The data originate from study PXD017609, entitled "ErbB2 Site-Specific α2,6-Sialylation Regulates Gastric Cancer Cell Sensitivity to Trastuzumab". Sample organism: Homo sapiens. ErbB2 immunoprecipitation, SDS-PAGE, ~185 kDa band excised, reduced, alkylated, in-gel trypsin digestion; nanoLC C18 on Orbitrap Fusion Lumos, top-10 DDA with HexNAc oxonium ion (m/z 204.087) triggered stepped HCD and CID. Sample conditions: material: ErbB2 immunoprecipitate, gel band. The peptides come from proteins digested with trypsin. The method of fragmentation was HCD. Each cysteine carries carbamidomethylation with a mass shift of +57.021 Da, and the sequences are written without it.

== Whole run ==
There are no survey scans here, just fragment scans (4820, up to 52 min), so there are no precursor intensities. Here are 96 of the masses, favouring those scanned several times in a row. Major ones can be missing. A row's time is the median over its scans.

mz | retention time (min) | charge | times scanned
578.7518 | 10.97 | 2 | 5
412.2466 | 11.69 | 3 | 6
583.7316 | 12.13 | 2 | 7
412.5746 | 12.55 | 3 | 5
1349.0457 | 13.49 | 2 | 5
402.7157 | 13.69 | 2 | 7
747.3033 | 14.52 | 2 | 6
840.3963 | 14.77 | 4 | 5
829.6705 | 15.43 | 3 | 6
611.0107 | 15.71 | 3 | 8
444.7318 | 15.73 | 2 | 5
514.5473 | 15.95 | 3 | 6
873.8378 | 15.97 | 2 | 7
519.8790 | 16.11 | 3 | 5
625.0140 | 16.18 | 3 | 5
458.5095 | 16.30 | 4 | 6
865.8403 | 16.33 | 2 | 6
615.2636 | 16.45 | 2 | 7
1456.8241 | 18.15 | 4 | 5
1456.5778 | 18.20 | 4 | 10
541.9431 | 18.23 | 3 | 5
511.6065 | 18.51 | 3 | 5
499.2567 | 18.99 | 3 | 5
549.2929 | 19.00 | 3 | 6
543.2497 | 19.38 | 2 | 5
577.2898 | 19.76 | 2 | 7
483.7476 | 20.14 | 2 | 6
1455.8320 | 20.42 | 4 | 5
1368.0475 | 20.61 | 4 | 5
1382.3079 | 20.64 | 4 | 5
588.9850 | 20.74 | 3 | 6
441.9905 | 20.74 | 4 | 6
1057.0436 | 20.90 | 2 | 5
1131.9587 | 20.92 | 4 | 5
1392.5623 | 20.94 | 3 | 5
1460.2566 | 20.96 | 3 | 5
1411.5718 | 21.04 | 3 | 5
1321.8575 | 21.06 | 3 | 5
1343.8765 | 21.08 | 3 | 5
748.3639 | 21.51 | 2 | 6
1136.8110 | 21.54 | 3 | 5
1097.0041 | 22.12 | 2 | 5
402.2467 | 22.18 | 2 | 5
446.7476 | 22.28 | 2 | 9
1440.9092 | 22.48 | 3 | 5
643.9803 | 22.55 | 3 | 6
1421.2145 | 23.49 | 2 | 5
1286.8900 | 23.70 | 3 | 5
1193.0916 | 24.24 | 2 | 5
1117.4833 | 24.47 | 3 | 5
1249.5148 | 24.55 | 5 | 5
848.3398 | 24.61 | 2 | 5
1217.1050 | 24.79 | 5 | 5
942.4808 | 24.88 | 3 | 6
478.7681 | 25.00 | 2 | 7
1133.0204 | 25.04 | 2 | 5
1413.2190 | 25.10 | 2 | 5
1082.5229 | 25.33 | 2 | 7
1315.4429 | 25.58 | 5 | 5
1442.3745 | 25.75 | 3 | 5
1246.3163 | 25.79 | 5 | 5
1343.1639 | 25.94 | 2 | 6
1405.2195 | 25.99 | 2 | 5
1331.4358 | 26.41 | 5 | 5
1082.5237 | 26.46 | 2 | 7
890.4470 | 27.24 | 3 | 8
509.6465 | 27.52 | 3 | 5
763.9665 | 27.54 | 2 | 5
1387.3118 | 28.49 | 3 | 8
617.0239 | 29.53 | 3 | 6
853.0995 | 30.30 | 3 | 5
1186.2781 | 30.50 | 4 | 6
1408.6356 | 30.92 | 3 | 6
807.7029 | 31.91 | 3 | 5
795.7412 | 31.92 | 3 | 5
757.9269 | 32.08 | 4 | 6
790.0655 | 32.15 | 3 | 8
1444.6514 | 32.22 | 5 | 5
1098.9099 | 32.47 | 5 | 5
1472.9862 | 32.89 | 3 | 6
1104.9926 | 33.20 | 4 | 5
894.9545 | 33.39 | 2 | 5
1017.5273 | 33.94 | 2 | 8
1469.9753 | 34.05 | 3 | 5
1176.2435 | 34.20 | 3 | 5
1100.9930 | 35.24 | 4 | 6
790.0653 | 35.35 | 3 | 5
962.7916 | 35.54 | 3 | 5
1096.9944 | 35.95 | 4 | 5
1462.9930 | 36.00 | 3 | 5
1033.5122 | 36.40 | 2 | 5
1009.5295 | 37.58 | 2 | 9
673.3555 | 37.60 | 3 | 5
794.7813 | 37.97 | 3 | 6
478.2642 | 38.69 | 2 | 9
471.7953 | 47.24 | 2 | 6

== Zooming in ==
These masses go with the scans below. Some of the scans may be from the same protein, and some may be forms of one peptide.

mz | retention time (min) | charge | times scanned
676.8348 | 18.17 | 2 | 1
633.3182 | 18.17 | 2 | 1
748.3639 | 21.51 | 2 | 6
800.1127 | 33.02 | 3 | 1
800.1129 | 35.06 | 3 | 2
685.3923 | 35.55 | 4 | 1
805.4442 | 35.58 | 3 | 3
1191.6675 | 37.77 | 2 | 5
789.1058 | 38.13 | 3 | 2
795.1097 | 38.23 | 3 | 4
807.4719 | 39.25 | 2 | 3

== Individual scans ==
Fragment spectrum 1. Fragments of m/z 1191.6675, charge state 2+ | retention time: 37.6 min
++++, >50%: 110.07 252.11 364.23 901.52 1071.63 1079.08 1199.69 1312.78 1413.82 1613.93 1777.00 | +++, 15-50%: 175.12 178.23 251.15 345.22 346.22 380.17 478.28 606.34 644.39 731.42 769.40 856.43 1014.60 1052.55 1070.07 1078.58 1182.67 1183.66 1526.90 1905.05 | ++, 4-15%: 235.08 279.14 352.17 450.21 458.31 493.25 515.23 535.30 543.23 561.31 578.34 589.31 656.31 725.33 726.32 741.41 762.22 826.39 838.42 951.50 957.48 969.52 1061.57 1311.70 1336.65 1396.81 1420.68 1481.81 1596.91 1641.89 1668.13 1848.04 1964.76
Peaks accounted for: 175.12 y1 +R | 345.22 y3 +GL | 458.31 y4 +L | 644.39 y5 +W | 731.42 y6 +S | 901.52 y8 +GI | 1014.60 y9 +L | 1071.63 y10 +G | 1199.69 y11 +Q | 1312.78 y12 +L | 1413.82 y13 +T | 1526.90 y14 +L | 1613.93 y15 +S | 1777.00 y16 +Y | 1848.04 y17 +A | 1905.05 y18 +G | 1078.58 y20++ +HN | 364.23 b3 +ILH | 478.28 b4 +N | 535.30 b5 +G | 606.34 b6 +A | 769.40 b7 +Y | 856.43 b8 +S | 969.52 b9 +L | 1311.70 b12 +TLQ | 1481.81 b14 +GL | 741.41 b14++ | 1596.91 y15-NH3 | 1070.07 y20-NH3++ | 346.22 b3-H2O | 589.31 b6-NH3 | 838.42 b8-H2O | 951.50 b9-H2O | 1052.55 b10-H2O | 578.34 a6 | 1182.67 prec-H2O++ | 251.15 int(LH) | 252.11 int(HN) | 380.17 int(HNGA) | 110.07 imm. H | 1079.08 y20++ isotope
Sequence: ILHNGAYSLTLQGLGISWLGLR
ID confidence: 99%
Runners-up: -
From: Receptor tyrosine-protein kinase erbB-2 (ERBB2, P04626)

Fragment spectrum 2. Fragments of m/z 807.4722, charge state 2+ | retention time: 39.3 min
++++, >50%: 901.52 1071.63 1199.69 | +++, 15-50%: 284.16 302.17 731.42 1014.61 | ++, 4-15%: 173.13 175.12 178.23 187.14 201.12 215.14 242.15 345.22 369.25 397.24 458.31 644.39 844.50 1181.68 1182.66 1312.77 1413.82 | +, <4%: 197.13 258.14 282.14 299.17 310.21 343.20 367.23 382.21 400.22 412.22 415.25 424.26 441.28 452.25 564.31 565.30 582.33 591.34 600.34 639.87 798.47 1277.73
Relative to scan 1, this peptide measures about 768.39 Da lighter. Recurring here: scan 1's y5, y6, y8, y9, y10, y11, y12 and y13. Shifted by that mass: that scan's b9 to 201.12 (b2 here).
Peaks accounted for: 175.12 y1 +R | 345.22 y3 +GL | 458.31 y4 +L | 644.39 y5 +W | 731.42 y6 +S | 844.50 y7 +I | 901.52 y8 +G | 1014.61 y9 +L | 1071.63 y10 +G | 1199.69 y11 +Q | 1312.77 y12 +L | 1413.82 y13 +T | 201.12 b2 +SL | 302.17 b3 +T | 415.25 b4 +L | 600.34 b6 +QG | 441.28 y4-NH3 | 1181.68 y11-H2O | 1182.66 y11-NH3 | 591.34 y11-H2O++ | 284.16 b3-H2O | 397.24 b4-H2O | 582.33 b6-H2O | 173.13 a2 | 798.47 prec-H2O++ | 187.14 int(LT-CO) | 197.13 int(LT-H2O) | 215.14 int(LT) | 242.15 int(LQ) | 258.14 int(GIS) | 299.17 int(LQG) | 343.20 int(TLQ) | 400.22 int(TLQG)
Sequence: SLTLQGLGISWLGLR
ID confidence: 99%
Runners-up: -
From: Receptor tyrosine-protein kinase erbB-2 (ERBB2, P04626)

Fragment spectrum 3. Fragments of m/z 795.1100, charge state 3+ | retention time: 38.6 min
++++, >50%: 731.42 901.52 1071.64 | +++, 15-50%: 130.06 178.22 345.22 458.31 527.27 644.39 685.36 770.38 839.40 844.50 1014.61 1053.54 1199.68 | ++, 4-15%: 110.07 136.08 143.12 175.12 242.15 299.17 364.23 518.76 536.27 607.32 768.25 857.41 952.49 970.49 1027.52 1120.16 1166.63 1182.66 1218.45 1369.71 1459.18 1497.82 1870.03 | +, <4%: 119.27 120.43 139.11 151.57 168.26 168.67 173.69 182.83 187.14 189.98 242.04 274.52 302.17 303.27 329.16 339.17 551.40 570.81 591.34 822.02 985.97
Compared with scan 1, the neutral mass is about 0.99 Da heavier. Recurring here: scan 1's y3, y4, y5, y6, y8, y9, y10 and y11. Shifted by that mass: scan 1's b6 to 607.32, b7 to 770.38, b8 to 857.41, b9 to 970.49.
Peaks accounted for: 175.12 y1 +R | 345.22 y3 +GL | 458.31 y4 +L | 644.39 y5 +W | 731.42 y6 +S | 844.50 y7 +I | 901.52 y8 +G | 1014.61 y9 +L | 1071.64 y10 +G | 1199.68 y11 +Q | 364.23 b3 +ILH | 607.32 b6 +N[Deamidated]GA | 770.38 b7 +Y | 857.41 b8 +S | 970.49 b9 +L | 1369.71 b13 | 685.36 b13++ | 1182.66 y11-NH3 | 591.34 y11-H2O++ | 839.40 b8-H2O | 952.49 b9-H2O | 1053.54 b10-H2O | 527.27 b10-H2O++ | 1166.63 b11-H2O | 242.15 int(LQ) | 299.17 int(LQG) | 302.17 int(SLT) | 110.07 imm. H | 136.08 imm. Y
Sequence: ILHN[Deamidated]GAYSLTLQGLGISWLGLR
ID confidence: 85%
Runners-up: something unlisted (confidence 15%)
From: Receptor tyrosine-protein kinase erbB-2 (ERBB2, P04626)

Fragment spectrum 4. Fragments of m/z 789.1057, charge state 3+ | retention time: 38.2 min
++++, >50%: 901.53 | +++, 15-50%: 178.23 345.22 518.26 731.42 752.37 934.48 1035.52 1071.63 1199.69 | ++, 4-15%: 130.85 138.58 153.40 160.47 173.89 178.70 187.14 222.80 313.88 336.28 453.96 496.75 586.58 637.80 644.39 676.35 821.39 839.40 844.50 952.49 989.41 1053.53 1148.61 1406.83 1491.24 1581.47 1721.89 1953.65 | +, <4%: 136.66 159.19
Relative to scan 1, this peptide measures about 17.03 Da lighter. The peaks in common include scan 1's y3, y5, y6, y8, y10 and y11. Moved by the same mass: scan 1's b5 to 518.26, b7 to 752.37, b8 to 839.40, b9 to 952.49.
Peaks accounted for: 345.22 y3 +GLR | 644.39 y5 +WL | 731.42 y6 +S | 844.50 y7 +I | 901.53 y8 +G | 1071.63 y10 +GL | 1199.69 y11 +Q | 518.26 b5 | 752.37 b7 +AY | 839.40 b8 +S | 952.49 b9 +L | 1053.53 b10 +T | 676.35 b13++ +LQG | 821.39 b8-H2O | 934.48 b9-H2O | 1035.52 b10-H2O | 1148.61 b11-H2O
Sequence: ILHN[Ammonia-loss]GAYSLTLQGLGISWLGLR
ID confidence: 70%
Runners-up: something unlisted (confidence 30%)
From: Receptor tyrosine-protein kinase erbB-2 (ERBB2, P04626), if the peptide is right

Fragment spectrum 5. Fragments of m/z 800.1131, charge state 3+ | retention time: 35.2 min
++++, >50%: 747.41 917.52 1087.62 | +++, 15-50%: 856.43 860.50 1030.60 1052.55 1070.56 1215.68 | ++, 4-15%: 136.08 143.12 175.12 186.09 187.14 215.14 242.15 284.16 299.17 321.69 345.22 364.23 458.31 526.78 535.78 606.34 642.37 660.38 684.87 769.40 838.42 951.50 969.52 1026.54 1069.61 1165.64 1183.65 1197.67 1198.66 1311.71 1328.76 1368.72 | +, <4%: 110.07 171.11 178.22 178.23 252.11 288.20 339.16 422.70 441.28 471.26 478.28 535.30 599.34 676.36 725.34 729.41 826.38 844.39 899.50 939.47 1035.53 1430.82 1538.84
Compared with scan 1, the neutral mass is about 16.00 Da heavier. Recurring here: scan 1's b6, b7, b8, b9, b12, y1, y3 and y4. Moved by the same mass: that scan's y5 to 660.38, y6 to 747.41, y8 to 917.52, y9 to 1030.60, y10 to 1087.62.
Peaks accounted for: 175.12 y1 +R | 288.20 y2 +L | 345.22 y3 +G | 458.31 y4 +L | 660.38 y5 +W[Oxidation] | 747.41 y6 +S | 860.50 y7 +I | 917.52 y8 +G | 1030.60 y9 +L | 1087.62 y10 +G | 1215.68 y11 +Q | 1328.76 y12 +L | 364.23 b3 +ILH | 478.28 b4 +N | 535.30 b5 +G | 606.34 b6 +A | 769.40 b7 +Y | 856.43 b8 +S | 969.52 b9 +L | 1070.56 b10 +T | 535.78 b10++ | 1183.65 b11 +L | 1311.71 b12 +Q | 1368.72 b13 +G | 684.87 b13++ | 1538.84 b15 +LG | 441.28 y4-NH3 | 729.41 y6-H2O | 899.50 y8-H2O | 1069.61 y10-H2O | 1197.67 y11-H2O | 1198.66 y11-NH3 | 599.34 y11-H2O++ | 838.42 b8-H2O | 951.50 b9-H2O | 1052.55 b10-H2O | 526.78 b10-H2O++ | 1165.64 b11-H2O | 143.12 int(GL-CO) | 171.11 int(GL) | 186.09 int(QG) | 187.14 int(LT-CO) | 215.14 int(LT) | 242.15 int(LQ) | 252.11 int(HN) | 299.17 int(LQG) | 110.07 imm. H | 136.08 imm. Y
Sequence: ILHNGAYSLTLQGLGISW[Oxidation]LGLR
ID confidence: 90%
Runners-up: -
From: Receptor tyrosine-protein kinase erbB-2 (ERBB2, P04626)

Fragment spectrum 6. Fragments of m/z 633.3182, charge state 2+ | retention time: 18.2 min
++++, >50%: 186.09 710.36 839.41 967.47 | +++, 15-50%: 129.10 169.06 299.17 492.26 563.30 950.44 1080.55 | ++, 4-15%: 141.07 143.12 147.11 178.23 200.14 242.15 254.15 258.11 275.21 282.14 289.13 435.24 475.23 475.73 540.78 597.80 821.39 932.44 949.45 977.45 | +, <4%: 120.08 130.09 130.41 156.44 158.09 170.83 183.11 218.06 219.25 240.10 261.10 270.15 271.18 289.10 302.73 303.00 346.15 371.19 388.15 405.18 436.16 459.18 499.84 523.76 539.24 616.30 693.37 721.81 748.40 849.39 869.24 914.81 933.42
Peaks accounted for: 147.11 y1 +K | 275.21 y2 +K | 435.24 y3 +C | 492.26 y4 +G | 563.30 y5 +A | 710.36 y6 +F | 839.41 y7 +E | 967.47 y8 +Q | 1080.55 y9 +I | 540.78 y9++ | 597.80 y10++ +N | 186.09 b2 +AN | 299.17 b3 +I | 129.10 y1-H2O | 130.09 y1-NH3 | 475.23 y4-NH3 | 821.39 y7-H2O | 949.45 y8-H2O | 950.44 y8-NH3 | 475.73 y8-NH3++ | 169.06 b2-NH3 | 282.14 b3-NH3 | 539.24 b5-NH3 | 158.09 a2 | 271.18 a3 | 218.06 int(GC) | 240.10 int(QE-H2O) | 242.15 int(IQ) | 258.11 int(QE) | 289.10 int(AGC) | 289.13 int(CK) | 346.15 int(GCK) | 371.19 int(IQE) | 405.18 int(QEF) | 436.16 int(FAGC) | 120.08 imm. F
Sequence: ANIQEFAGCKK
ID confidence: 99%
Runners-up: -
From: Receptor tyrosine-protein kinase erbB-2 (ERBB2, P04626)

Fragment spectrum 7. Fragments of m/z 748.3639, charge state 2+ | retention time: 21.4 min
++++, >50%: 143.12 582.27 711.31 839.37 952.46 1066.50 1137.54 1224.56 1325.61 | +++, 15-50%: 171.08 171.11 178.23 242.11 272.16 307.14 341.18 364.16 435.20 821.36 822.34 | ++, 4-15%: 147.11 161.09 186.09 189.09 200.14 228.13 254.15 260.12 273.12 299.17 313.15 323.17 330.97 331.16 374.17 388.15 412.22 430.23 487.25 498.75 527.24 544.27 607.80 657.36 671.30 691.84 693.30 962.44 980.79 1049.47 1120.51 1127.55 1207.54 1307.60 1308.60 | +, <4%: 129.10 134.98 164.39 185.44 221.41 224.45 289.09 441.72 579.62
Peaks accounted for: 147.11 y1 +K | 307.14 y2 +C | 364.16 y3 +G | 435.20 y4 +A | 582.27 y5 +F | 711.31 y6 +E | 839.37 y7 +Q | 952.46 y8 +I | 1066.50 y9 +N | 1137.54 y10 +A | 1224.56 y11 +S | 1325.61 y12 +T | 171.11 b2 +AV | 272.16 b3 +T | 430.23 b5 +SA | 544.27 b6 +N | 657.36 b7 +I | 129.10 y1-H2O | 693.30 y6-H2O | 821.36 y7-H2O | 822.34 y7-NH3 | 1049.47 y9-NH3 | 1120.51 y10-NH3 | 1207.54 y11-NH3 | 1307.60 y12-H2O | 254.15 b3-H2O | 341.18 b4-H2O | 412.22 b5-H2O | 527.24 b6-NH3 | 143.12 a2 | 161.09 int(TS-CO) | 171.08 int(TS-H2O) | 186.09 int(AN) | 189.09 int(TS) | 200.14 int(NI-CO) | 228.13 int(NI) | 242.11 int(TSA-H2O) | 260.12 int(TSA) | 273.12 int(SAN) | 289.09 int(AGC) | 299.17 int(ANI) | 374.17 int(TSAN) | 1308.60 y12-H2O isotope
Sequence: AVTSANIQEFAGCK
ID confidence: 99%
Runners-up: -
From: Receptor tyrosine-protein kinase erbB-2 (ERBB2, P04626)

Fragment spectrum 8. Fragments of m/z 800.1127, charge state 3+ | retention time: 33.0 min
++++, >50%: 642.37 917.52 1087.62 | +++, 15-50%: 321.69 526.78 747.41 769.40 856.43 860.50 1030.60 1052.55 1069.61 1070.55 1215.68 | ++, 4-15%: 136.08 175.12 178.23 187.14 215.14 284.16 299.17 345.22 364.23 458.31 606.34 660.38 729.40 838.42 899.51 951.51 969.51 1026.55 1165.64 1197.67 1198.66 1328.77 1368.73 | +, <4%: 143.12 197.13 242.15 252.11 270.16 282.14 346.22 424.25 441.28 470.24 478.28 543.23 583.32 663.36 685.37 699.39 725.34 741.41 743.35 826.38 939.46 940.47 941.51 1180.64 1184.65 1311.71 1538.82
The same precursor as scan 5, but 2 min earlier. The peaks in common include scan 5's y5, y6, y7, y8, y9, y10, y11 and y12.
Peaks accounted for: 175.12 y1 +R | 345.22 y3 +GL | 458.31 y4 +L | 660.38 y5 +W[Oxidation] | 747.41 y6 +S | 860.50 y7 +I | 917.52 y8 +G | 1030.60 y9 +L | 1087.62 y10 +G | 1215.68 y11 +Q | 1328.77 y12 +L | 364.23 b3 +ILH | 478.28 b4 +N | 606.34 b6 +GA | 769.40 b7 +Y | 856.43 b8 +S | 969.51 b9 +L | 1070.55 b10 +T | 1311.71 b12 +LQ | 1368.73 b13 +G | 741.41 b14++ +L | 1538.82 b15 +G | 441.28 y4-NH3 | 729.40 y6-H2O | 899.51 y8-H2O | 1069.61 y10-H2O | 1197.67 y11-H2O | 1198.66 y11-NH3 | 346.22 b3-H2O | 838.42 b8-H2O | 951.51 b9-H2O | 1052.55 b10-H2O | 526.78 b10-H2O++ | 1165.64 b11-H2O | 583.32 b11-H2O++ | 187.14 int(LT-CO) | 197.13 int(LT-H2O) | 215.14 int(LT) | 242.15 int(LQ) | 252.11 int(HN) | 299.17 int(LQG) | 136.08 imm. Y
Sequence: ILHNGAYSLTLQGLGISW[Oxidation]LGLR
ID confidence: 90%
Runners-up: -
From: Receptor tyrosine-protein kinase erbB-2 (ERBB2, P04626)

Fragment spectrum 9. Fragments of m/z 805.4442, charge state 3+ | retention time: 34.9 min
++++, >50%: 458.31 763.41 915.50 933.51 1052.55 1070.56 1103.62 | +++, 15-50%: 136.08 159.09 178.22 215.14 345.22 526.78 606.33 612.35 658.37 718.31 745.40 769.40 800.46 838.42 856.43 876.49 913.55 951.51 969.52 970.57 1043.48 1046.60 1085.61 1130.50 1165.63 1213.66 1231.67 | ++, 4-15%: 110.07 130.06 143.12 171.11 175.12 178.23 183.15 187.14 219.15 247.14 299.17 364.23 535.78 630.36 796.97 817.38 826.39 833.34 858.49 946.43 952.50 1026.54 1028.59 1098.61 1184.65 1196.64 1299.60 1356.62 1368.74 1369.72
Compared with scan 1, the neutral mass is about 31.99 Da heavier. Recurring here: that scan's b3, b6, b7, b8, b9, y1, y3 and y4. Moved by the same mass: scan 1's y6 to 763.41, y8 to 933.51, y9 to 1046.60, y10 to 1103.62, y11 to 1231.67.
Peaks accounted for: 175.12 y1 +R | 345.22 y3 +GL | 458.31 y4 +L | 763.41 y6 +SW[Dioxidation] | 876.49 y7 +I | 933.51 y8 +G | 1046.60 y9 +L | 1103.62 y10 +G | 1231.67 y11 +Q | 364.23 b3 +ILH | 606.33 b6 +NGA | 769.40 b7 +Y | 856.43 b8 +S | 969.52 b9 +L | 1070.56 b10 +T | 535.78 b10++ | 1368.74 b13 +LQG | 745.40 y6-H2O | 858.49 y7-H2O | 915.50 y8-H2O | 1028.59 y9-H2O | 1085.61 y10-H2O | 1213.66 y11-H2O | 838.42 b8-H2O | 951.51 b9-H2O | 1052.55 b10-H2O | 526.78 b10-H2O++ | 1165.63 b11-H2O | 1026.54 b19-H2O++ | 143.12 int(GL-CO) | 171.11 int(GL) | 187.14 int(LT-CO) | 215.14 int(LT) | 299.17 int(LQG) | 110.07 imm. H | 136.08 imm. Y | 159.09 imm. W
Sequence: ILHNGAYSLTLQGLGISW[Dioxidation]LGLR
ID confidence: 90%
Runners-up: -
From: Receptor tyrosine-protein kinase erbB-2 (ERBB2, P04626)

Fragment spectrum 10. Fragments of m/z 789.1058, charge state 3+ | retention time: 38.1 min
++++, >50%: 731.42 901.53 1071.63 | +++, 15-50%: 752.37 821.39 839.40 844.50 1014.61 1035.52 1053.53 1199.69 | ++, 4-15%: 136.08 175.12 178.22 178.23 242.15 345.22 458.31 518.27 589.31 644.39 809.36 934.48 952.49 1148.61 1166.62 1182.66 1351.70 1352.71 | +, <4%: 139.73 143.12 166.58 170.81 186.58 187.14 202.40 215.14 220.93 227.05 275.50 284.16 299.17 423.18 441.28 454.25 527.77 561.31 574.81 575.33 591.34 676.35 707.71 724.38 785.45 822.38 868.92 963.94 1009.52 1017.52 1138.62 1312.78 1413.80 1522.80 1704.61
Compared with scan 1, the neutral mass is about 17.02 Da lighter. Recurring here: scan 1's y5, y6, y8, y9, y10, y11, y12 and y13. Moved by the same mass: that scan's b5 to 518.27, b6 to 589.31, b7 to 752.37, b8 to 839.40, b9 to 952.49.
Peaks accounted for: 175.12 y1 +R | 345.22 y3 +GL | 458.31 y4 +L | 644.39 y5 +W | 731.42 y6 +S | 844.50 y7 +I | 901.53 y8 +G | 1014.61 y9 +L | 1071.63 y10 +G | 1199.69 y11 +Q | 1312.78 y12 +L | 1413.80 y13 +T | 518.27 b5 | 589.31 b6 +A | 752.37 b7 +Y | 839.40 b8 +S | 952.49 b9 +L | 1053.53 b10 +T | 1166.62 b11 +L | 1351.70 b13 +QG | 676.35 b13++ | 441.28 y4-NH3 | 1182.66 y11-NH3 | 591.34 y11-H2O++ | 821.39 b8-H2O | 822.38 b8-NH3 | 934.48 b9-H2O | 1035.52 b10-H2O | 1148.61 b11-H2O | 574.81 b11-H2O++ | 724.38 b14-NH3++ | 561.31 a6 | 1138.62 a11 | 187.14 int(LT-CO) | 215.14 int(LT) | 242.15 int(LQ) | 299.17 int(LQG) | 136.08 imm. Y
Sequence: ILHN[Ammonia-loss]GAYSLTLQGLGISWLGLR
ID confidence: 70%
Runners-up: something unlisted (confidence 30%)
From: Receptor tyrosine-protein kinase erbB-2 (ERBB2, P04626), if the peptide is right

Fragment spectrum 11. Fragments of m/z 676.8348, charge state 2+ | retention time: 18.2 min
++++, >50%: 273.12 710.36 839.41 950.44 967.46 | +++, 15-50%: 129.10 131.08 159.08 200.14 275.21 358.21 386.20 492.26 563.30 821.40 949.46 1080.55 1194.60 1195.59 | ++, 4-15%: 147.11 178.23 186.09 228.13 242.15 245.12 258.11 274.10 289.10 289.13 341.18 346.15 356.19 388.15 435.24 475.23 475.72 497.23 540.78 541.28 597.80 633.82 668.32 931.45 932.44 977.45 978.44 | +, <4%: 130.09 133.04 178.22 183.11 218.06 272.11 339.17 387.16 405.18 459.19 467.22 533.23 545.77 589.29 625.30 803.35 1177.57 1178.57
Compared with scan 6, this peptide measures about 87.03 Da heavier. Recurring here: scan 6's y4, y5, y6, y7, y8, y9, y9++ and y10++. Shifted by that mass: that scan's b2 to 273.12 (b3 here), b3 to 386.20 (b4 here).
Peaks accounted for: 147.11 y1 +K | 275.21 y2 +K | 435.24 y3 +C | 492.26 y4 +G | 563.30 y5 +A | 710.36 y6 +F | 839.41 y7 +E | 967.46 y8 +Q | 1080.55 y9 +I | 540.78 y9++ | 1194.60 y10 +N | 597.80 y10++ | 159.08 b2 +SA | 273.12 b3 +N | 386.20 b4 +I | 129.10 y1-H2O | 130.09 y1-NH3 | 475.23 y4-NH3 | 821.40 y7-H2O | 949.46 y8-H2O | 950.44 y8-NH3 | 475.72 y8-NH3++ | 1177.57 y10-NH3 | 589.29 y10-NH3++ | 497.23 b5-NH3 | 625.30 b6-H2O | 131.08 a2 | 245.12 a3 | 358.21 a4 | 668.32 prec-NH3++ | 186.09 int(AN) | 200.14 int(NI-CO) | 218.06 int(GC) | 228.13 int(NI) | 242.15 int(IQ) | 258.11 int(QE) | 289.10 int(AGC) | 289.13 int(CK) | 346.15 int(GCK) | 356.19 int(NIQ) | 387.16 int(QEF-H2O) | 405.18 int(QEF) | 133.04 imm. C(cam) | 1178.57 y10-NH3 isotope | 1195.59 y10 isotope
Sequence: SANIQEFAGCKK
ID confidence: 99%
Runners-up: -
From: Receptor tyrosine-protein kinase erbB-2 (ERBB2, P04626)

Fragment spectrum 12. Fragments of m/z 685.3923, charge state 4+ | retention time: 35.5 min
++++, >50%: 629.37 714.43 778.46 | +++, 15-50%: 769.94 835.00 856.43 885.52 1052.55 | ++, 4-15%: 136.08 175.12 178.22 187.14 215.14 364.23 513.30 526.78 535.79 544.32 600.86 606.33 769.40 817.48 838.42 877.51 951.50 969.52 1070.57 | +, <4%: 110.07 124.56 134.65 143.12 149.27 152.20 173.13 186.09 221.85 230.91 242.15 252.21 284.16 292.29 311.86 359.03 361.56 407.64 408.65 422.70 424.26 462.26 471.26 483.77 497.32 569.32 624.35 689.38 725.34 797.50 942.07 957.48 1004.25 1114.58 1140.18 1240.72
Against scan 1, this peptide measures about 356.22 Da heavier. Recurring here: that scan's b3, b6, b7, b8, b9 and y1.
Peaks accounted for: 175.12 y1 +R | 544.32 y9++ | 600.86 y10++ +I | 629.37 y11++ +G | 714.43 y13++ +GL | 778.46 y14++ +Q | 835.00 y15++ +L | 885.52 y16++ +T | 942.07 y17++ +L | 364.23 b3 +ILH | 606.33 b6 +NGA | 769.40 b7 +Y | 856.43 b8 +S | 969.52 b9 +L | 1070.57 b10 +T | 535.79 b10++ | 797.50 y7-NH3 | 1240.72 y11-NH3 | 769.94 y14-NH3++ | 838.42 b8-H2O | 951.50 b9-H2O | 1052.55 b10-H2O | 526.78 b10-H2O++ | 186.09 int(QG) | 187.14 int(LT-CO) | 215.14 int(LT) | 242.15 int(LQ) | 110.07 imm. H | 136.08 imm. Y
Sequence: ILHNGAYSLTLQGLGISWLGLRSLR
ID confidence: 99%
Runners-up: -
From: Receptor tyrosine-protein kinase erbB-2 (ERBB2, P04626)

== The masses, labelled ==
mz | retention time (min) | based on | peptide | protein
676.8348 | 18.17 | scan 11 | SANIQEFAGCKK | ERBB2
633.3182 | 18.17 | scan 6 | ANIQEFAGCKK | ERBB2
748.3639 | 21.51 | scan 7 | AVTSANIQEFAGCK | ERBB2
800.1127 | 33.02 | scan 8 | ILHNGAYSLTLQGLGISW[Oxidation]LGLR | ERBB2
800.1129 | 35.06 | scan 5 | ILHNGAYSLTLQGLGISW[Oxidation]LGLR | ERBB2
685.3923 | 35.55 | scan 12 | ILHNGAYSLTLQGLGISWLGLRSLR | ERBB2
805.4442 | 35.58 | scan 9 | ILHNGAYSLTLQGLGISW[Dioxidation]LGLR | ERBB2
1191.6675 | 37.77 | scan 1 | ILHNGAYSLTLQGLGISWLGLR | ERBB2
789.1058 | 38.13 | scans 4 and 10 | ILHN[Ammonia-loss]GAYSLTLQGLGISWLGLR (uncertain) | ERBB2, if the peptide is right
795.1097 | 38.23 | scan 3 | ILHN[Deamidated]GAYSLTLQGLGISWLGLR | ERBB2
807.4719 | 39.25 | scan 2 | SLTLQGLGISWLGLR | ERBB2

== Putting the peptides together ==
- Scans 1, 2, 3, 5, 6, 7, 8, 9, 11 and 12: 6 peptides of Receptor tyrosine-protein kinase erbB-2 (ERBB2, P04626). These scans cover residues 355-369 and 435-459 of its 1255 residues. Scans 4 and 10 may belong here too.